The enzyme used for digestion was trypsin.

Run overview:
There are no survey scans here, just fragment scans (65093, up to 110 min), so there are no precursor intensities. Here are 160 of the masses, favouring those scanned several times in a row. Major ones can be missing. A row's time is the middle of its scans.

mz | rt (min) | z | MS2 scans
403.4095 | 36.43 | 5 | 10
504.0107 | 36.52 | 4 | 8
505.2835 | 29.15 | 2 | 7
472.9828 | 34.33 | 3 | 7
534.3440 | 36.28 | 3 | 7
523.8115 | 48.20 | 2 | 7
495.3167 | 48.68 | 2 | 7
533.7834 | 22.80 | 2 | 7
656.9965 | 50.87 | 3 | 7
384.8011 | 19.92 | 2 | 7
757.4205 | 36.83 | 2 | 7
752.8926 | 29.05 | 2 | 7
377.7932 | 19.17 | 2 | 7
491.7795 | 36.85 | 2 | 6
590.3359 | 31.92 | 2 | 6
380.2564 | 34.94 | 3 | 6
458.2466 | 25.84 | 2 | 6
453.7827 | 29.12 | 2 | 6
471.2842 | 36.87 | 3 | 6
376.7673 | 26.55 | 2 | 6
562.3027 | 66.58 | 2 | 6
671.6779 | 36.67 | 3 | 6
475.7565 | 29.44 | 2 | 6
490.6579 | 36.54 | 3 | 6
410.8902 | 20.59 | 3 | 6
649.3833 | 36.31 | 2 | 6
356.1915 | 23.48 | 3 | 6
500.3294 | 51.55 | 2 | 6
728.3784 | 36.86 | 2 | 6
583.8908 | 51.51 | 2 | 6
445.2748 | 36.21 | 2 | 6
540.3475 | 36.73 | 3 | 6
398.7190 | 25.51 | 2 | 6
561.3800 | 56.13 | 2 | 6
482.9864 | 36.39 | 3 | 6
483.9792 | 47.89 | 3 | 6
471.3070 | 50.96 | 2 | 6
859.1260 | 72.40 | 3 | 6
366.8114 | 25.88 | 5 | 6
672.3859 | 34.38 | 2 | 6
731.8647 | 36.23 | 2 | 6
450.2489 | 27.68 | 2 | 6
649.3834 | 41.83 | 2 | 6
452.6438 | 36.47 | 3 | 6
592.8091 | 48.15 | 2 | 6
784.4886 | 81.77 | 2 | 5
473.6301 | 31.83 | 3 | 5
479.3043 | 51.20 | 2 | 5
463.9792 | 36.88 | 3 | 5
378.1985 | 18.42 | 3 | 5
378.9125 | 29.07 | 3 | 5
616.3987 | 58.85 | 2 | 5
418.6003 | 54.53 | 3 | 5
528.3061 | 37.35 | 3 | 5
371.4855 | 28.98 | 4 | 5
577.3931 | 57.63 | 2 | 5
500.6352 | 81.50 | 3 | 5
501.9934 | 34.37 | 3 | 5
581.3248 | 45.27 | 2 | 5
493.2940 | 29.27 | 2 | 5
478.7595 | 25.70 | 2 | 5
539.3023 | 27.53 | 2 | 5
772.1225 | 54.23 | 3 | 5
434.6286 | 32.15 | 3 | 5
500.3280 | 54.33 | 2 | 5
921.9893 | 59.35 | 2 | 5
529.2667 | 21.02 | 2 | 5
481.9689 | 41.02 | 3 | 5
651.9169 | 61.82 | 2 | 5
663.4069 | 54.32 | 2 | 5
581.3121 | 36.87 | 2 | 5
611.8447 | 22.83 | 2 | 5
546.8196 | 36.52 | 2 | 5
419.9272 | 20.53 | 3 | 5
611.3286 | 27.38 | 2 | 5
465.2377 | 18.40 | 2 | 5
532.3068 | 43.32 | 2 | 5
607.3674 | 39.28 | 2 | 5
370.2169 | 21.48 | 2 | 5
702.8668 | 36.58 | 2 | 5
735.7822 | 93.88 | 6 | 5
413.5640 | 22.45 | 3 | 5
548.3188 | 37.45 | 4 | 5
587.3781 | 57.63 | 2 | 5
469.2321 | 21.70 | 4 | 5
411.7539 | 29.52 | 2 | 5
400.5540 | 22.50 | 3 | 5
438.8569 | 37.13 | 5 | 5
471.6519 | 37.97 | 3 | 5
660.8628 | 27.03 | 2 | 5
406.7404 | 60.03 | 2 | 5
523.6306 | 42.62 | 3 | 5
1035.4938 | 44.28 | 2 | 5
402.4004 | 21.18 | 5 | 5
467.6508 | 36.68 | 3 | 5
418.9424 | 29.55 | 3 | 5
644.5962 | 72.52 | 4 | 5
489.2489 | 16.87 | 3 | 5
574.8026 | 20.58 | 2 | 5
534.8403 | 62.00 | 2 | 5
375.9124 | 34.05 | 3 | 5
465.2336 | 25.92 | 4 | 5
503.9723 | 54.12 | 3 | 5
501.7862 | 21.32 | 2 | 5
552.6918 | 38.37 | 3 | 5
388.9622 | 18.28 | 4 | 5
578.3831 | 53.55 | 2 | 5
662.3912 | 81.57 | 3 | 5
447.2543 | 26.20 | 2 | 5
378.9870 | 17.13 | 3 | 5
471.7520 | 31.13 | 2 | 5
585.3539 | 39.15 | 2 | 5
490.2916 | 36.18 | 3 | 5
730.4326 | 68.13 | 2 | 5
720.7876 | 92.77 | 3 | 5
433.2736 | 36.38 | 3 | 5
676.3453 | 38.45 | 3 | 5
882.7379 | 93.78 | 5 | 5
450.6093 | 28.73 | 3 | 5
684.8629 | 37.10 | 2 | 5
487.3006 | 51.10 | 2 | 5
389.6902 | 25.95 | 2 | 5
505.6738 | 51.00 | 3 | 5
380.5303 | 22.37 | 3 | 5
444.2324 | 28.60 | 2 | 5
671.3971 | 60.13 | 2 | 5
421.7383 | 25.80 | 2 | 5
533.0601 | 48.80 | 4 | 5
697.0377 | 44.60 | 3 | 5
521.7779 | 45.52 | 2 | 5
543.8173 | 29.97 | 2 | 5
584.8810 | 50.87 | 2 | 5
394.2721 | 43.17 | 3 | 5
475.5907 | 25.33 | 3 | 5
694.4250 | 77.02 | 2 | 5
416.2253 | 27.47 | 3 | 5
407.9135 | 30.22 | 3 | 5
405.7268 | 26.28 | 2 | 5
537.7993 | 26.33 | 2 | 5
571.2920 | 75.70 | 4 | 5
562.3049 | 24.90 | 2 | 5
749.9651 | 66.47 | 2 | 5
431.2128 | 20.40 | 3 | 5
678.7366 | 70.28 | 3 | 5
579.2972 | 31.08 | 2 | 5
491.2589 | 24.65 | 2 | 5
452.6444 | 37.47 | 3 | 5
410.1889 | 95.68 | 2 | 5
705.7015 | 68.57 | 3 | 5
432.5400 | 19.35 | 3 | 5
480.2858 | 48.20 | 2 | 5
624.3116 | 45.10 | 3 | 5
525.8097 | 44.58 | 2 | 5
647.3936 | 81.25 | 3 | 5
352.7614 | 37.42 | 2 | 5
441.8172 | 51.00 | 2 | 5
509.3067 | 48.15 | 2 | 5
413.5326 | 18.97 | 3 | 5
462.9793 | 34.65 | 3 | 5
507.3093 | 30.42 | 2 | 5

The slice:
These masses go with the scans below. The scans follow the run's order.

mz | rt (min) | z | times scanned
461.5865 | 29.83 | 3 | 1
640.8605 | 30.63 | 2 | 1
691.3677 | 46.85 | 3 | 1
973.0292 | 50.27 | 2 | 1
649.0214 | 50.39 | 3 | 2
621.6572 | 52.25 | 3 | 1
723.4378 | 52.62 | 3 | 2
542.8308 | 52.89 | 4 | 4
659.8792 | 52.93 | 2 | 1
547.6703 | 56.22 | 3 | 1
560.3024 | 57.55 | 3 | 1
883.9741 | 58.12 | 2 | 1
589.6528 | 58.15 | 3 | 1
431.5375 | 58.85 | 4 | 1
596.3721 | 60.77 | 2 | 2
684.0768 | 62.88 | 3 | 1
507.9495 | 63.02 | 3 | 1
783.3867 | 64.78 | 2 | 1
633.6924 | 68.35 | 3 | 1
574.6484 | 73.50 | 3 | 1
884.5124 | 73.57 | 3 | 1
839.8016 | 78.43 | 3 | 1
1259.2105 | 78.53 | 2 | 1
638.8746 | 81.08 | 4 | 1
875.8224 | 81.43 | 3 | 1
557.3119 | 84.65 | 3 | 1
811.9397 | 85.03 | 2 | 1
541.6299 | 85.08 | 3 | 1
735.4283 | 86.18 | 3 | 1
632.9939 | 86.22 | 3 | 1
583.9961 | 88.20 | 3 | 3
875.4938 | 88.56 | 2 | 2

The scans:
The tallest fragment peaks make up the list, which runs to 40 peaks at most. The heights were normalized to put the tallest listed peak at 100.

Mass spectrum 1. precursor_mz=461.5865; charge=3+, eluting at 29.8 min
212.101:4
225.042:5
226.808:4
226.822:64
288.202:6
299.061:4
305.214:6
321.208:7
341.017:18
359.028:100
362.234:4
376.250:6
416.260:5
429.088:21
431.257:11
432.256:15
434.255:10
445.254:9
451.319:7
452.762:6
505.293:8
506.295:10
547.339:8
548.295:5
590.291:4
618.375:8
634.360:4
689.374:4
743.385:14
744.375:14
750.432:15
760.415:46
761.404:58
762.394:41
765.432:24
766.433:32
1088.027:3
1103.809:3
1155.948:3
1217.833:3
Fragment annotation: nothing assigned
Peptide matches: no peptide assigned

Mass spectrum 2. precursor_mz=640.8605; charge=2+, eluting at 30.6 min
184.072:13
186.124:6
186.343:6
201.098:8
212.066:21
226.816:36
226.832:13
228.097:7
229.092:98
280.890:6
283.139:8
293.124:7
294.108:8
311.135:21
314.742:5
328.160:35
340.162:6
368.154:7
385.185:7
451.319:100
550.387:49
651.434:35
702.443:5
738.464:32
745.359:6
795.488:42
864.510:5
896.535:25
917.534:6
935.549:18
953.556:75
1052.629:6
Fragment annotation: 451.32: y1, 550.39: y2, 651.43: y3, 738.46: y4, 795.49: y5, 896.54: y6, 953.56: y7, 1052.63: y8, 229.09: b2, 328.16: b3, 385.19: b4, 935.55: y7-H2O, 212.07: b2-NH3, 311.14: b3-NH3, 368.15: b4-NH3, 201.10: a2
Peptide matches: {"NNVGTGSTVK(tmtpro)": "secure"}

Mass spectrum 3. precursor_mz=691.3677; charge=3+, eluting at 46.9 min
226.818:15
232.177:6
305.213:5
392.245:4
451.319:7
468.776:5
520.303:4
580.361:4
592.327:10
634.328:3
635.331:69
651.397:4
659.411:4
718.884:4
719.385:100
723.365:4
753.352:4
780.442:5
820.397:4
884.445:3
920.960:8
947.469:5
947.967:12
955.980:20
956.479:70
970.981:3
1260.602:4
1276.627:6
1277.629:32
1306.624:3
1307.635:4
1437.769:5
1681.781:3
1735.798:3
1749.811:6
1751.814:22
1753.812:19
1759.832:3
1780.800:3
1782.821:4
Fragment annotation: 451.32: y1, 580.36: y2, 651.40: y3, 780.44: y4, 468.78: y5++, 1437.77: y9, 719.39: y9++, 392.25: b1, 520.30: b2, 635.33: b3, 305.21: whole tag
Peptide matches: {"(tmtpro)-SQDPFQEREAEK(tmtpro)": "secure"}

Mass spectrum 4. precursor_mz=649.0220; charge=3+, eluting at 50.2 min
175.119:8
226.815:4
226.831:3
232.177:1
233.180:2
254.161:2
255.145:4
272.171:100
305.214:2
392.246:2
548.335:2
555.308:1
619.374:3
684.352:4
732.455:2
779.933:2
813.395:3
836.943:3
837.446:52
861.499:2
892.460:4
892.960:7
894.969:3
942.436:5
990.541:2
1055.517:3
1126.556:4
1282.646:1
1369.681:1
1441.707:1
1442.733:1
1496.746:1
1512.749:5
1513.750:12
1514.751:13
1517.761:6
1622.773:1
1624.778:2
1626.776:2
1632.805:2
Fragment annotation: 175.12: y1, 272.17: y2, 392.25: b1, 555.31: b2, 684.35: b3, 813.40: b4, 942.44: b5, 1055.52: b6, 1126.56: b7, 779.93: b8++, 837.45: b9++, 254.16: y2-H2O, 255.15: y2-NH3, 548.34: K(tmtpro)D internal, 619.37: AK(tmtpro)D internal, 732.46: LAK(tmtpro)D internal, 305.21: whole tag
Peptide matches: {"(tmtpro)-SYEEELAK(tmtpro)DPR": "secure"}

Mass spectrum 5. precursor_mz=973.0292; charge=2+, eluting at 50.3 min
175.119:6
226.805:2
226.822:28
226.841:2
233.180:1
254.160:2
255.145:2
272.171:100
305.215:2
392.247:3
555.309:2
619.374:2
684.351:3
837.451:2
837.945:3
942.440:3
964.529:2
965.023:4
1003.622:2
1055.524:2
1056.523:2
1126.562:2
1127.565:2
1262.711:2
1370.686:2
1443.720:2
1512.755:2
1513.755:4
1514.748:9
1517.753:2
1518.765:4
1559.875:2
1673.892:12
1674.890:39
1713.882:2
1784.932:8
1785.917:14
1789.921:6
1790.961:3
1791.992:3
Same neutral mass as scan 4, at another charge and at about the same time. Recurring here: scan 4's b2, b3, b5, b6, b7, b9++, y1 and y2.
Fragment annotation: 175.12: y1, 272.17: y2, 1003.62: y6, 392.25: b1, 555.31: b2, 684.35: b3, 942.44: b5, 1055.52: b6, 1126.56: b7, 1673.89: b9, 837.45: b9++, 254.16: y2-H2O, 255.15: y2-NH3, 619.37: AK(tmtpro)D internal, 305.22: whole tag, 837.95: b9++ isotope, 1056.52: b6 isotope, 1127.57: b7 isotope
Peptide matches: {"(tmtpro)-SYEEELAK(tmtpro)DPR": "secure"}

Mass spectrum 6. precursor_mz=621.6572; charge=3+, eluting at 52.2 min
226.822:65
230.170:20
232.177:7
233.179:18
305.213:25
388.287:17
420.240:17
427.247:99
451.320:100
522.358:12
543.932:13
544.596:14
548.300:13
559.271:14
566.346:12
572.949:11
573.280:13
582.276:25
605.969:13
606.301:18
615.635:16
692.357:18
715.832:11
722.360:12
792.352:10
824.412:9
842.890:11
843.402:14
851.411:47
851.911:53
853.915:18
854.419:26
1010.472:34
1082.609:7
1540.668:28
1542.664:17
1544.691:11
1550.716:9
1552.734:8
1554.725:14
Fragment annotation: 451.32: y1, 566.35: y2, 427.25: y4++, 722.36: y9++, 420.24: b1, 548.30: b2, 824.41: b4, 1010.47: b6, 305.21: whole tag
Peptide matches: {"(tmtpro)-DQFEADMRDK(tmtpro)": "probable"}

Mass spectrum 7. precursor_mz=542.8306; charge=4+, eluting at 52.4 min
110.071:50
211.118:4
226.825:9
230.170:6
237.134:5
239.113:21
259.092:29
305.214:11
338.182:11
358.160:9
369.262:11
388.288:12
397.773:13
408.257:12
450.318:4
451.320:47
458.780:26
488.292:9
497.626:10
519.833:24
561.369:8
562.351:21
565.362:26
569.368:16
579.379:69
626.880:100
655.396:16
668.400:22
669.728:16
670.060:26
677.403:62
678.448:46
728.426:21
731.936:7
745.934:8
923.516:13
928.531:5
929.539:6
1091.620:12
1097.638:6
Fragment annotation: 451.32: y1, 579.38: y2, 678.45: y3, 408.26: y4++, 458.78: y5++, 369.26: b1++, 397.77: b2++, 519.83: b4++, 569.37: b5++, 626.88: b6++, 677.40: b7++, 745.93: b8++, 497.63: b8+++, 561.37: y2-H2O, 562.35: y2-NH3, 668.40: b7-H2O++, 211.12: TH-CO internal, 237.13: HV internal, 239.11: TH internal, 338.18: THV internal, 110.07: imm H, 305.21: whole tag
Peptide matches: {"(tmtpro)-K(tmtpro)GPFVDTHVQK(tmtpro)": "secure"}

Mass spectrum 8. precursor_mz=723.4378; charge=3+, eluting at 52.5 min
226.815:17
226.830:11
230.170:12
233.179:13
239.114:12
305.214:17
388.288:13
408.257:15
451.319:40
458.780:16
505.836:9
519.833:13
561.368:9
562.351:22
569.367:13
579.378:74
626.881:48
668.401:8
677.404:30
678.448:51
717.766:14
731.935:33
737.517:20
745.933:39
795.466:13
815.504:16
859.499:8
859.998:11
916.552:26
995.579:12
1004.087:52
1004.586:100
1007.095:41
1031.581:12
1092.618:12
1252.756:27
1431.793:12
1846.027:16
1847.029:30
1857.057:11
Same neutral mass as scan 7, at another charge and at about the same time. The peaks in common include scan 7's b6++, b7++, b8++, y1, y2, y3, y4++ and y5++.
Fragment annotation: 451.32: y1, 579.38: y2, 678.45: y3, 815.50: y4, 408.26: y4++, 916.55: y5, 458.78: y5++, 1031.58: y6, 1431.79: y10, 737.52: b1, 519.83: b4++, 569.37: b5++, 1252.76: b6, 626.88: b6++, 677.40: b7++, 745.93: b8++, 795.47: b9++, 859.50: b10++, 561.37: y2-H2O, 562.35: y2-NH3, 668.40: b7-H2O++, 717.77: p-NH3+++, 239.11: TH internal, 305.21: whole tag, 860.00: b10++ isotope
Peptide matches: {"(tmtpro)-K(tmtpro)GPFVDTHVQK(tmtpro)": "secure"}

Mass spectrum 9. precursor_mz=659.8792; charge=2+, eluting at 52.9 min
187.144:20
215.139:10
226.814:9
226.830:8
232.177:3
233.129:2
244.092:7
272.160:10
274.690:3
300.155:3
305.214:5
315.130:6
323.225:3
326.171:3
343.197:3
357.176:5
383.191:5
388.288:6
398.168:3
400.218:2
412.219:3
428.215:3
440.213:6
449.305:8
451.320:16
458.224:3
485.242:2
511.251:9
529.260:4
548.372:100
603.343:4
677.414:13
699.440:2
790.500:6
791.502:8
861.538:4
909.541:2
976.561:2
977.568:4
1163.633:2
Fragment annotation: 451.32: y1, 548.37: y2, 677.41: y3, 790.50: y4, 861.54: y5, 976.56: y6, 215.14: b2, 272.16: b3, 343.20: b4, 458.22: b5, 529.26: b6, 440.21: b5-H2O, 511.25: b6-H2O, 187.14: a2, 244.09: GAD internal, 300.16: DAL internal, 315.13: GADA internal, 357.18: LGAD internal, 305.21: whole tag
Peptide matches: {"TLGADALEPK(tmtpro)": "secure"}

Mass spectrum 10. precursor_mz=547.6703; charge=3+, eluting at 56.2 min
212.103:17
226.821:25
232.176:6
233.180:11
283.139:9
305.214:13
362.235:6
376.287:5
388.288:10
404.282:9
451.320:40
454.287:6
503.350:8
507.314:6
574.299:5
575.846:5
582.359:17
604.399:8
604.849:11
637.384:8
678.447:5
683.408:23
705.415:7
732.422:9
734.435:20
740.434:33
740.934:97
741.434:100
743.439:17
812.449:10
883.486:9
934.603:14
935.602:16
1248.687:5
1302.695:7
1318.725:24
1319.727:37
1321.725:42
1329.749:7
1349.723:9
Fragment annotation: 451.32: y1, 637.38: y3, 734.44: y4, 404.28: b1, 503.35: b2, 604.40: b3, 454.29: b5++, 376.29: a1, 305.21: whole tag
Peptide matches: {"(tmtpro)-VVTFRPGQ(deam)K(tmtpro)": "probable"}

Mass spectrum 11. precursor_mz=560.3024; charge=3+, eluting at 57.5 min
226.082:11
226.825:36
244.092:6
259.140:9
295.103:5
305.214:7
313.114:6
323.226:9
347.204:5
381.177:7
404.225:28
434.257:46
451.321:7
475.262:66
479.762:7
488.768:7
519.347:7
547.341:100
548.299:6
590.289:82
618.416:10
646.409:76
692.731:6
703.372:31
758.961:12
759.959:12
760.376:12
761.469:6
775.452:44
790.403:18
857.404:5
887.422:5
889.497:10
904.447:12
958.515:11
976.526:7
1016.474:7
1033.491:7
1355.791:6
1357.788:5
Fragment annotation: 347.20: y3, 404.23: y4, 475.26: y5, 590.29: y6, 703.37: y7, 790.40: y8, 904.45: y9, 1033.49: y10, 434.26: b1, 547.34: b2, 646.41: b3, 775.45: b4, 889.50: b5, 976.53: b6, 259.14: y2-NH3, 887.42: y9-NH3, 958.52: b6-H2O, 519.35: a2, 618.42: a3, 226.08: EN-H2O internal, 244.09: EN internal, 305.21: whole tag
Peptide matches: {"(tmtpro)-ELVENSLDAGATR": "uncertain", "(tmtpro)-ELVENSIDAGATR": "outside chance"}
I/L variants: identical fragment masses.

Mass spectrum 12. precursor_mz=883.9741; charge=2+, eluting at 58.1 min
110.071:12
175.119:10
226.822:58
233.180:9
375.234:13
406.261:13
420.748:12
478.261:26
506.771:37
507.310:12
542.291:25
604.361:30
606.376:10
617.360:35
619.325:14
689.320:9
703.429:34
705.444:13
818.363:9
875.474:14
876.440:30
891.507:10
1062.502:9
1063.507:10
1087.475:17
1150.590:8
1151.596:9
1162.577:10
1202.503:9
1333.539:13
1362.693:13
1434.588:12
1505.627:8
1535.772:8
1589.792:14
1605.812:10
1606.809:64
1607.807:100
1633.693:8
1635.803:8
Fragment annotation: 175.12: y1, 375.23: y3, 617.36: y5, 876.44: y8, 1062.50: y10, 406.26: b1, 507.31: b2, 606.38: b3, 705.44: b4, 891.51: b6, 1150.59: b9, 1063.51: y10 isotope, 1151.60: b9 isotope
Peptide matches: {"(tmtpro)-TTVVADSGDIESIR": "secure"}

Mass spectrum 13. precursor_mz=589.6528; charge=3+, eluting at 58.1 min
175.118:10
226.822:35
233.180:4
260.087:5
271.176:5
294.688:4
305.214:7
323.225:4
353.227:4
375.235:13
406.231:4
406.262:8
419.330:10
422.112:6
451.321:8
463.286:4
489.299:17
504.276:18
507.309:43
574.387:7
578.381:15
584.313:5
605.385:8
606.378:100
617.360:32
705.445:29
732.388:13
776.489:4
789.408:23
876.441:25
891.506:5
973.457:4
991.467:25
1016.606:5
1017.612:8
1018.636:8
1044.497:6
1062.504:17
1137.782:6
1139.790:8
Same neutral mass as scan 12, in a different charge state and at about the same time. The peaks in common include that scan's b3, b4, b6, y1, y3, y5, y8 and y10.
Fragment annotation: 175.12: y1, 375.24: y3, 504.28: y4, 617.36: y5, 732.39: y6, 789.41: y7, 876.44: y8, 991.47: y9, 1062.50: y10, 406.26: b1, 507.31: b2, 606.38: b3, 705.45: b4, 776.49: b5, 891.51: b6, 271.18: y2-NH3, 973.46: y9-H2O, 1044.50: y10-H2O, 489.30: b2-H2O, 578.38: a3, 260.09: DSG internal, 305.21: whole tag
Peptide matches: {"(tmtpro)-TTVVADSGDIESIR": "secure"}

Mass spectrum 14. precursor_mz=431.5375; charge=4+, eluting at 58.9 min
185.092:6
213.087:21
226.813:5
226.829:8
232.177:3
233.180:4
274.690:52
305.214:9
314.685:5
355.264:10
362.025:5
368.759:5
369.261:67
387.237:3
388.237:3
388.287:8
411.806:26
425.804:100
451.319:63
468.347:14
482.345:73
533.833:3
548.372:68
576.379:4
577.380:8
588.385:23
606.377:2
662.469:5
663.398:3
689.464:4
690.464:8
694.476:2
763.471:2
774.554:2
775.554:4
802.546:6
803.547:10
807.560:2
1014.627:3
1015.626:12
Fragment annotation: 451.32: y1, 548.37: y2, 274.69: y2++, 663.40: y3, 369.26: b1++, 425.80: b2++, 482.35: b3++, 588.39: b5++, 185.09: PD-CO internal, 213.09: PD internal, 305.21: whole tag
Peptide matches: {"(tmtpro)-K(tmtpro)ILPDPK(tmtpro)": "secure"}

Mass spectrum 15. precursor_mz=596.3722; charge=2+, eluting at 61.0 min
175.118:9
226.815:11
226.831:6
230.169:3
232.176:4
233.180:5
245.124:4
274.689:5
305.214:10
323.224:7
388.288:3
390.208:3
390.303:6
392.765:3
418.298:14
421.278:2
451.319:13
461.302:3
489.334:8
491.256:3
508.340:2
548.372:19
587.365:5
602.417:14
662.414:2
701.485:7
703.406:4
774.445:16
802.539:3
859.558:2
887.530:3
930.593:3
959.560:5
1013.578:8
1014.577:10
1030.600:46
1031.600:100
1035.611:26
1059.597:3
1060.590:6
Fragment annotation: 175.12: y1, 390.21: y4, 491.26: y5, 703.41: y7, 774.45: y8, 418.30: b1, 489.33: b2, 602.42: b3, 701.49: b4, 802.54: b5, 859.56: b6, 930.59: b7, 245.12: y2-NH3, 390.30: a1, 587.37: p-H2O++, 305.21: whole tag
Peptide matches: {"(tmtpro)-IALVTGASR": "secure"}

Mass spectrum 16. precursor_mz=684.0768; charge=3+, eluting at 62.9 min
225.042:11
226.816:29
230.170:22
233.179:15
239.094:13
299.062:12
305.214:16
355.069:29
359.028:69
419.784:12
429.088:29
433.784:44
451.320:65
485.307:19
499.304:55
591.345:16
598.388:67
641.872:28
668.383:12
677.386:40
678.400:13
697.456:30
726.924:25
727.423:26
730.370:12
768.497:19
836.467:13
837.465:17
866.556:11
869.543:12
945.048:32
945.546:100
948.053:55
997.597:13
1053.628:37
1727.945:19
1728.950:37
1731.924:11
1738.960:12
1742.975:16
Fragment annotation: 451.32: y1, 598.39: y2, 697.46: y3, 768.50: y4, 869.54: y5, 1053.63: y7, 866.56: b2, 433.78: b2++, 997.60: b3, 499.30: b3++, 591.35: b5++, 641.87: b6++, 677.39: b7++, 726.92: b8++, 668.38: b7-H2O++, 678.40: p-NH3+++, 305.21: whole tag, 727.42: b8++ isotope
Peptide matches: {"(tmtpro)-K(tmtpro)EMPSTAVFK(tmtpro)": "secure"}

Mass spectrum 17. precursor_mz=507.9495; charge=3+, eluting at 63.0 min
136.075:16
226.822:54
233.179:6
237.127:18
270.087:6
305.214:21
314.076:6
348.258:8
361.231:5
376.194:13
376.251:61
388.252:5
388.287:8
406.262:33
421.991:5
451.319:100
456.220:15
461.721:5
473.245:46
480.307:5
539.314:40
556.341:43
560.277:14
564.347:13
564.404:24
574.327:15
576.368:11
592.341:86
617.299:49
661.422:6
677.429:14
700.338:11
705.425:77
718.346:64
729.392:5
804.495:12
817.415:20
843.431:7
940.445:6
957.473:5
Fragment annotation: 376.19: y4, 473.25: y5, 237.13: y5++, 560.28: y6, 617.30: y7, 718.35: y8, 817.42: y9, 406.26: b1, 592.34: b2, 705.43: b3, 804.50: b4, 456.22: y5-NH3, 700.34: y8-H2O, 574.33: b2-H2O, 564.35: a2, 677.43: a3, 305.21: whole tag
Peptide matches: {"(tmtpro)-TWLVTGSPGGSR": "secure"}

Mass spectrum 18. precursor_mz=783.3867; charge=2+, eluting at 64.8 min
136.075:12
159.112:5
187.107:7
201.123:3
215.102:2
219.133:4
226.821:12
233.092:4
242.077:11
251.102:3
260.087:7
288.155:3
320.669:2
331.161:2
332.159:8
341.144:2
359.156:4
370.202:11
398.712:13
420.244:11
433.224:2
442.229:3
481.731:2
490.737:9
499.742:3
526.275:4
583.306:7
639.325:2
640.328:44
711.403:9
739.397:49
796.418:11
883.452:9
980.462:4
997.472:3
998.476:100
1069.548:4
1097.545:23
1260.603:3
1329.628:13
Fragment annotation: 219.13: y2, 420.24: b1, 583.31: b2, 640.33: b3, 739.40: b4, 796.42: b5, 883.45: b6, 998.48: b7, 1097.55: b8, 1260.60: b9, 201.12: y2-H2O, 288.16: y3-H2O, 980.46: b7-H2O, 1329.63: b10-H2O, 711.40: a4, 1069.55: a8, 159.11: SV-CO internal, 187.11: SV internal, 215.10: DV internal, 233.09: YS-H2O internal, 242.08: GSD-H2O internal, 251.10: YS internal, 260.09: GSD internal, 359.16: VGSD internal, 136.08: imm Y
Peptide matches: {"(tmtpro)-DYGVGSDVYSVT": "secure"}

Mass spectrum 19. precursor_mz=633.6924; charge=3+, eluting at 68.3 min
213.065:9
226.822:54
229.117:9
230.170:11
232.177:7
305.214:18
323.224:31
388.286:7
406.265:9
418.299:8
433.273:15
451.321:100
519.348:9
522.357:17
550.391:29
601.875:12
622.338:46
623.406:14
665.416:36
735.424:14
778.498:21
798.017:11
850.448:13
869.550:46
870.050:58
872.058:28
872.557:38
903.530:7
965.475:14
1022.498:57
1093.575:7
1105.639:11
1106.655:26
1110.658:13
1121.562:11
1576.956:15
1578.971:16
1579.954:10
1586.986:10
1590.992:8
Fragment annotation: 451.32: y1, 550.39: y2, 665.42: y3, 778.50: y4, 406.27: b1, 622.34: b3, 735.42: b4, 850.45: b5, 965.48: b6, 1022.50: b7, 1121.56: b8, 1093.58: a8, 229.12: DL internal, 305.21: whole tag
Peptide matches: {"(tmtpro)-TTDLDDGVIDVK(tmtpro)": "secure"}

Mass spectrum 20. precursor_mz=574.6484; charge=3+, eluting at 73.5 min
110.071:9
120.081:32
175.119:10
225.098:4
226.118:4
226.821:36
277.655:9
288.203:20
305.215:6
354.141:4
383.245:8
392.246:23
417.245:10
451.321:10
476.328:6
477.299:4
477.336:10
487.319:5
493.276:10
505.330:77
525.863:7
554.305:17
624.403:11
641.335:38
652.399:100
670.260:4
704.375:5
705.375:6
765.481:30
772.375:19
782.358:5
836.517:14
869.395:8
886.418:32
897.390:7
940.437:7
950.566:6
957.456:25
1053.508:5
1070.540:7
Fragment annotation: 175.12: y1, 288.20: y2, 417.25: y3, 554.31: y4, 277.66: y4++, 641.34: y5, 772.38: y6, 886.42: y7, 957.46: y8, 1070.54: y9, 392.25: b1, 505.33: b2, 652.40: b3, 765.48: b4, 836.52: b5, 950.57: b6, 869.40: y7-NH3, 940.44: y8-NH3, 1053.51: y9-NH3, 487.32: b2-H2O, 477.34: a2, 624.40: a3, 225.10: SH internal, 354.14: SHE internal, 110.07: imm H, 120.08: imm F, 305.22: whole tag
Peptide matches: {"(tmtpro)-SLFLANMSHEIR": "secure"}

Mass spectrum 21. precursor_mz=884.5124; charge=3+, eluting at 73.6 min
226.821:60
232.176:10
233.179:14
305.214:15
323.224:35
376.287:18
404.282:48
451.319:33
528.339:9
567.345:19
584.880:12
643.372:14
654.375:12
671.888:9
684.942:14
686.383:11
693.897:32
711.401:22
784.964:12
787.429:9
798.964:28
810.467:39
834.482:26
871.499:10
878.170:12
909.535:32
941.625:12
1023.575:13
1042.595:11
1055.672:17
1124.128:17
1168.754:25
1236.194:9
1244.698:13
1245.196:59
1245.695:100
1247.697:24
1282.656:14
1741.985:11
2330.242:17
Fragment annotation: nothing assigned
Peptide matches: unknown

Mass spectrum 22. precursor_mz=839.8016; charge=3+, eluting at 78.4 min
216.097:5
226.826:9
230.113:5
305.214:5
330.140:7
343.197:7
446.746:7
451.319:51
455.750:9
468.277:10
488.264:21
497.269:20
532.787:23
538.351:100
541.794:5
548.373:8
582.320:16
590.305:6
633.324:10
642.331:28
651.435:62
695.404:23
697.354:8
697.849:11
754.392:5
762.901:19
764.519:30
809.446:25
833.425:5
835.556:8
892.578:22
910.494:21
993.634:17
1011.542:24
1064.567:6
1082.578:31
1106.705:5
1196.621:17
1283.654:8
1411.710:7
Fragment annotation: 451.32: y1, 538.35: y2, 651.44: y3, 764.52: y4, 835.56: y5, 892.58: y6, 993.63: y7, 1106.71: y8, 468.28: b1, 582.32: b2, 695.40: b3, 809.45: b4, 910.49: b5, 1011.54: b6, 1082.58: b7, 1196.62: b8, 1283.65: b9, 1411.71: b10, 1064.57: b7-H2O, 216.10: NT internal, 230.11: TGA internal, 330.14: NSQ internal, 343.20: QLT internal, 305.21: whole tag
Peptide matches: {"(tmtpro)-YNLNTTANSQLTGALLSK(tmtpro)": "probable"}

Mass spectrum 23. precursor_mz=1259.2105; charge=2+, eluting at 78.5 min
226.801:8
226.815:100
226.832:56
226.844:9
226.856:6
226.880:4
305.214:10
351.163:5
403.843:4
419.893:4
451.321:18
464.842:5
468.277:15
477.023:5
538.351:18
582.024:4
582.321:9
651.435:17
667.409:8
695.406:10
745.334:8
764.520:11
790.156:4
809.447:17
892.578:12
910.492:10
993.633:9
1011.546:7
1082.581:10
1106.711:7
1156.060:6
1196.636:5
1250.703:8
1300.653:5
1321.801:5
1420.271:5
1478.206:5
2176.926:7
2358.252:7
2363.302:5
Same neutral mass as scan 22, at another charge and at about the same time. Recurring here: that scan's b8, y1, y2, y3, y4, y6, y7 and y8.
Fragment annotation: 451.32: y1, 538.35: y2, 651.44: y3, 764.52: y4, 892.58: y6, 993.63: y7, 1106.71: y8, 1321.80: y10, 468.28: b1, 582.32: b2, 695.41: b3, 809.45: b4, 910.49: b5, 1011.55: b6, 1082.58: b7, 1196.64: b8, 667.41: a3, 1250.70: p-NH3++, 305.21: whole tag
Peptide matches: {"(tmtpro)-YNLNTTANSQLTGALLSK(tmtpro)": "secure"}

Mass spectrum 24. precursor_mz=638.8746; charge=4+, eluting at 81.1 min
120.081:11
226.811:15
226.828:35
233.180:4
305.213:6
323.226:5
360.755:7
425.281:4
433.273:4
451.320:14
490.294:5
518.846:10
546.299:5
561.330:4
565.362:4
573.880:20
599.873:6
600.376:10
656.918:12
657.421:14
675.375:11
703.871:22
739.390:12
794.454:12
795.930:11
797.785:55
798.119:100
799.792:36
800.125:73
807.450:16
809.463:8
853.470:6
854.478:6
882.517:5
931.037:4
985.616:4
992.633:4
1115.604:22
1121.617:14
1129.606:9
Fragment annotation: 360.76: y3++, 425.28: y4++, 573.88: y7++, 433.27: b1, 490.29: b2, 561.33: b3, 675.38: b4, 546.30: b7++, 703.87: b10++, 739.39: b11++, 795.93: b12++, 565.36: y7-NH3++, 882.52: y12-NH3++, 931.04: y13-NH3++, 305.21: whole tag
Peptide matches: {"(tmtpro)-QGANPYRVTDALIEK(tmtpro)LR": "secure"}

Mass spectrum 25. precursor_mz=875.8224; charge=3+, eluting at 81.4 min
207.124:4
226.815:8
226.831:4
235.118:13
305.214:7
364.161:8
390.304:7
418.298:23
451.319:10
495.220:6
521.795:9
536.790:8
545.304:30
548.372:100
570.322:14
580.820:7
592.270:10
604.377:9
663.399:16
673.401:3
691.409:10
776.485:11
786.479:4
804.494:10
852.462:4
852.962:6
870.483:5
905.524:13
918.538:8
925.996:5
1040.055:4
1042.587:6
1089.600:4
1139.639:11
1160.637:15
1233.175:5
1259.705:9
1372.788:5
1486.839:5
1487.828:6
Fragment annotation: 451.32: y1, 548.37: y2, 663.40: y3, 776.49: y4, 905.52: y5, 1042.59: y6, 521.80: y6++, 1139.64: y7, 570.32: y7++, 418.30: b1, 604.38: b2, 691.41: b3, 804.49: b4, 918.54: b5, 1089.60: b7, 1160.64: b8, 1259.71: b9, 1372.79: b10, 1486.84: b11, 673.40: b3-H2O, 786.48: b4-H2O, 852.46: b13-NH3++, 390.30: a1, 207.12: PH-CO internal, 235.12: PH internal, 364.16: PHE internal, 495.22: HEID internal, 592.27: PHEID internal, 305.21: whole tag, 852.96: b13-NH3++ isotope
Peptide matches: {"(tmtpro)-IWSLNNGAVLNPHEIDPK(tmtpro)": "secure"}

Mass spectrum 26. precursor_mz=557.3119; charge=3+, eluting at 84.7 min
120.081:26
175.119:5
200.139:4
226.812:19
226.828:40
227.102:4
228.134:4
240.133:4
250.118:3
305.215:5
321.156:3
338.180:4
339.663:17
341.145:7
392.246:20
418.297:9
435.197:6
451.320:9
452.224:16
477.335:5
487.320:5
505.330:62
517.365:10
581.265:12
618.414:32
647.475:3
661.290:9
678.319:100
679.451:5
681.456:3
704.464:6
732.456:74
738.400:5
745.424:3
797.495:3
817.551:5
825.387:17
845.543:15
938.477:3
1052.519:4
Fragment annotation: 175.12: y1, 338.18: y2, 452.22: y3, 581.27: y4, 678.32: y5, 339.66: y5++, 825.39: y6, 938.48: y7, 1052.52: y8, 392.25: b1, 505.33: b2, 618.41: b3, 732.46: b4, 845.54: b5, 321.16: y2-NH3, 435.20: y3-NH3, 661.29: y5-NH3, 487.32: b2-H2O, 477.34: a2, 704.46: a4, 817.55: a5, 200.14: IN-CO internal, 227.10: PE internal, 228.13: IN internal, 341.15: PEN internal, 120.08: imm F, 305.22: whole tag
Peptide matches: {"(tmtpro)-SIINLFPENYR": "secure"}

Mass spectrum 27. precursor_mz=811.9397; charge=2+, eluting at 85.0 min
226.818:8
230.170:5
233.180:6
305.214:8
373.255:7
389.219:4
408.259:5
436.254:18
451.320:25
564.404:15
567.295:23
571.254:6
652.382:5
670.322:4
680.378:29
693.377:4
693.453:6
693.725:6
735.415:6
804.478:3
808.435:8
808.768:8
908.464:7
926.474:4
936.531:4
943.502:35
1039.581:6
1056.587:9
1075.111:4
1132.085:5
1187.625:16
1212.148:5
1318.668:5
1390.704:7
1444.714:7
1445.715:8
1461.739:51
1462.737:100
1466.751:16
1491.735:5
Fragment annotation: 373.26: y3, 943.50: y8, 1056.59: y9, 1187.63: y10, 436.25: b1, 567.30: b2, 680.38: b3, 908.46: b5, 926.47: y8-NH3, 408.26: a1, 652.38: a3, 571.25: PMVNE internal, 670.32: PMVNEV internal, 305.21: whole tag
Peptide matches: {"(tmtpro)-MMIPMVNEVVR": "secure"}

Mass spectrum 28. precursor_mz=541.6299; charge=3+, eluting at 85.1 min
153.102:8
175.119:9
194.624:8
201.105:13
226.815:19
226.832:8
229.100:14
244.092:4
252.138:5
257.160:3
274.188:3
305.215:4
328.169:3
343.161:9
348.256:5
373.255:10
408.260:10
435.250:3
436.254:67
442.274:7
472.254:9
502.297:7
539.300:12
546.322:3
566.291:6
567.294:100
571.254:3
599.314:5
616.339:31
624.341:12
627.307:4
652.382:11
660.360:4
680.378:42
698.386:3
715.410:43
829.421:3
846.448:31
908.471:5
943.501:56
The same neutral mass as scan 27, in a different charge state and at about the same time. The peaks in common include that scan's b1, b2, b3, b5, y3 and y8.
Fragment annotation: 175.12: y1, 274.19: y2, 373.26: y3, 502.30: y4, 616.34: y5, 715.41: y6, 846.45: y7, 943.50: y8, 472.25: y8++, 436.25: b1, 567.29: b2, 680.38: b3, 908.47: b5, 257.16: y2-NH3, 599.31: y5-NH3, 698.39: y6-NH3, 829.42: y7-NH3, 408.26: a1, 539.30: a2, 652.38: a3, 201.11: PM-CO internal, 229.10: PM internal, 244.09: NE internal, 328.17: PMV internal, 343.16: VNE internal, 571.25: PMVNE internal, 305.22: whole tag
Peptide matches: {"(tmtpro)-MMIPMVNEVVR": "secure"}

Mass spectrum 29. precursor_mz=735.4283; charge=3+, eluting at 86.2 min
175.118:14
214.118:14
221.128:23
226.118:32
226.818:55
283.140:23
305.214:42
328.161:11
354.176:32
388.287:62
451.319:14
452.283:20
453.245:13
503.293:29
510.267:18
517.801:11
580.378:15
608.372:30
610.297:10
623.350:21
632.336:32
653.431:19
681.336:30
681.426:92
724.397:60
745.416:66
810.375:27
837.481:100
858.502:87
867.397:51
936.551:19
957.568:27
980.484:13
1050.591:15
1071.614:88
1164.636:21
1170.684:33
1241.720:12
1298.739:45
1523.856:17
Fragment annotation: 175.12: y1, 503.29: y5, 632.34: y6, 745.42: y7, 858.50: y8, 957.57: y9, 1071.61: y10, 1170.68: y11, 1241.72: y12, 1298.74: y13, 1523.86: y15, 681.43: b3, 517.80: b7++, 221.13: a2, 653.43: a3, 214.12: VN internal, 226.12: PQ internal, 283.14: PQG internal, 354.18: PQGA internal, 453.25: PQGAV internal, 580.38: FK(tmtpro) internal, 305.21: whole tag
Peptide matches: {"TFK(tmtpro)PQGAVNVILESALGR": "secure"}

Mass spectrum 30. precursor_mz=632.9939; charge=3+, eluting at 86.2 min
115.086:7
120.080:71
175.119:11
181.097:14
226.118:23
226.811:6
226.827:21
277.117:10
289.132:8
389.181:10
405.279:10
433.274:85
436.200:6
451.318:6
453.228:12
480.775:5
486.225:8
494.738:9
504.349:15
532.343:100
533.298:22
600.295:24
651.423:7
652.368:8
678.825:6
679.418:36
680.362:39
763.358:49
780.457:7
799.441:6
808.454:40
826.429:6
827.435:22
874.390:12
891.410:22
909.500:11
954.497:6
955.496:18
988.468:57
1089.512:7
Fragment annotation: 175.12: y1, 453.23: y3, 600.30: y4, 763.36: y5, 891.41: y6, 988.47: y7, 494.74: y7++, 1089.51: y8, 433.27: b1, 532.34: b2, 808.45: b4, 909.50: b5, 289.13: y2-NH3, 436.20: y3-NH3, 874.39: y6-NH3, 486.23: y7-NH3++, 405.28: a1, 504.35: a2, 780.46: a4, 226.12: PQ internal, 277.12: FE internal, 389.18: PQY internal, 120.08: imm F
Peptide matches: {"(tmtpro)-QVFETPQYFFMR": "secure"}

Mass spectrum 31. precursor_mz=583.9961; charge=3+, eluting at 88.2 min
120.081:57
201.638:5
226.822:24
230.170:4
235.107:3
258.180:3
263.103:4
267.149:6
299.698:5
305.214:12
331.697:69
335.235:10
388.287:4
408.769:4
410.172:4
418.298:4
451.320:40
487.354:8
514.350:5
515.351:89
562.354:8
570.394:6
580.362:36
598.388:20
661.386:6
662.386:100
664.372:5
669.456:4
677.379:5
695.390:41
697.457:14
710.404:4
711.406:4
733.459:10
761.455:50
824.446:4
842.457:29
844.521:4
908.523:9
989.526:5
Fragment annotation: 451.32: y1, 580.36: y2, 695.39: y3, 842.46: y4, 989.53: y5, 515.35: b2, 662.39: b3, 761.46: b4, 908.52: b5, 562.35: y2-H2O, 677.38: y3-H2O, 824.45: y4-H2O, 598.39: b3-CH4SO, 697.46: b4-CH4SO, 844.52: b5-CH4SO, 487.35: a2, 733.46: a4, 235.11: FD-CO internal, 263.10: FD internal, 410.17: FFD internal, 120.08: imm F, 305.21: whole tag
Peptide matches: {"(tmtpro)-PLM(ox)VFFDEK(tmtpro)": "secure"}

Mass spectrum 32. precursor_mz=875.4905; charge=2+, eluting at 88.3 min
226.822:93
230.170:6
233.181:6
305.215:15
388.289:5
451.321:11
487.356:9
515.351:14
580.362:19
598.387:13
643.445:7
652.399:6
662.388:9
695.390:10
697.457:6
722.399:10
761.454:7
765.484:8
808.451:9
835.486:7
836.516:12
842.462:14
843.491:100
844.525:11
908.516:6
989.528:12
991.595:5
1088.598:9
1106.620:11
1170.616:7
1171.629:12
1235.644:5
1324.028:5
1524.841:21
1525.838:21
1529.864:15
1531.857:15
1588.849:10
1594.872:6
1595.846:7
Same neutral mass as scan 31, at another charge and at about the same time. Shared peaks include scan 31's b3, b4, b5, y1, y2, y3, y4 and y5.
Fragment annotation: 451.32: y1, 580.36: y2, 695.39: y3, 842.46: y4, 989.53: y5, 1088.60: y6, 1235.64: y7, 515.35: b2, 662.39: b3, 761.45: b4, 908.52: b5, 1170.62: b7, 1171.63: y7-CH4SO, 598.39: b3-CH4SO, 697.46: b4-CH4SO, 844.53: b5-CH4SO, 991.60: b6-CH4SO, 1106.62: b7-CH4SO, 487.36: a2, 843.49: p-CH4SO++, 305.22: whole tag
Peptide matches: {"(tmtpro)-PLM(ox)VFFDEK(tmtpro)": "secure"}

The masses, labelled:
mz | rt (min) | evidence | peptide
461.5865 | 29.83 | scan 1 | unlabelled
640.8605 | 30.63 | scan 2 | NNVGTGSTVK(tmtpro)
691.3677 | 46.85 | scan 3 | (tmtpro)-SQDPFQEREAEK(tmtpro)
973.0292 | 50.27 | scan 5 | (tmtpro)-SYEEELAK(tmtpro)DPR
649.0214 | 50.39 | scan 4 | (tmtpro)-SYEEELAK(tmtpro)DPR
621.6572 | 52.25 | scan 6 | (tmtpro)-DQFEADMRDK(tmtpro)
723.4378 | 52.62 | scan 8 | (tmtpro)-K(tmtpro)GPFVDTHVQK(tmtpro)
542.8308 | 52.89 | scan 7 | (tmtpro)-K(tmtpro)GPFVDTHVQK(tmtpro)
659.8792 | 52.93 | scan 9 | TLGADALEPK(tmtpro)
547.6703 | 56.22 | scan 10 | (tmtpro)-VVTFRPGQ(deam)K(tmtpro)
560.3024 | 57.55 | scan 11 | (tmtpro)-ELVENSLDAGATR (I or L uncertain)
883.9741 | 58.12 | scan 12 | (tmtpro)-TTVVADSGDIESIR
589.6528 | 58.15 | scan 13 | (tmtpro)-TTVVADSGDIESIR
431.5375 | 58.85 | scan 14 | (tmtpro)-K(tmtpro)ILPDPK(tmtpro)
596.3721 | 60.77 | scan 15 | (tmtpro)-IALVTGASR
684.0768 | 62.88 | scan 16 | (tmtpro)-K(tmtpro)EMPSTAVFK(tmtpro)
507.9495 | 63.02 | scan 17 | (tmtpro)-TWLVTGSPGGSR
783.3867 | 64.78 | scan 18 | (tmtpro)-DYGVGSDVYSVT
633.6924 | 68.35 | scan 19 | (tmtpro)-TTDLDDGVIDVK(tmtpro)
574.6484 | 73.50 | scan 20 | (tmtpro)-SLFLANMSHEIR
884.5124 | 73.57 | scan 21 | unlabelled
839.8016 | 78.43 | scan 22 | (tmtpro)-YNLNTTANSQLTGALLSK(tmtpro)
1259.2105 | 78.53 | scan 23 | (tmtpro)-YNLNTTANSQLTGALLSK(tmtpro)
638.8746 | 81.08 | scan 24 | (tmtpro)-QGANPYRVTDALIEK(tmtpro)LR
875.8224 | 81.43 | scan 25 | (tmtpro)-IWSLNNGAVLNPHEIDPK(tmtpro)
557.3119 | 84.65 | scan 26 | (tmtpro)-SIINLFPENYR
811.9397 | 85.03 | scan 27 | (tmtpro)-MMIPMVNEVVR
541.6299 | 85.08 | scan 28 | (tmtpro)-MMIPMVNEVVR
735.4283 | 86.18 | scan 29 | TFK(tmtpro)PQGAVNVILESALGR
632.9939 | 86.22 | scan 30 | (tmtpro)-QVFETPQYFFMR
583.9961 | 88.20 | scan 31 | (tmtpro)-PLM(ox)VFFDEK(tmtpro)
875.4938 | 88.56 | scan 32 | (tmtpro)-PLM(ox)VFFDEK(tmtpro)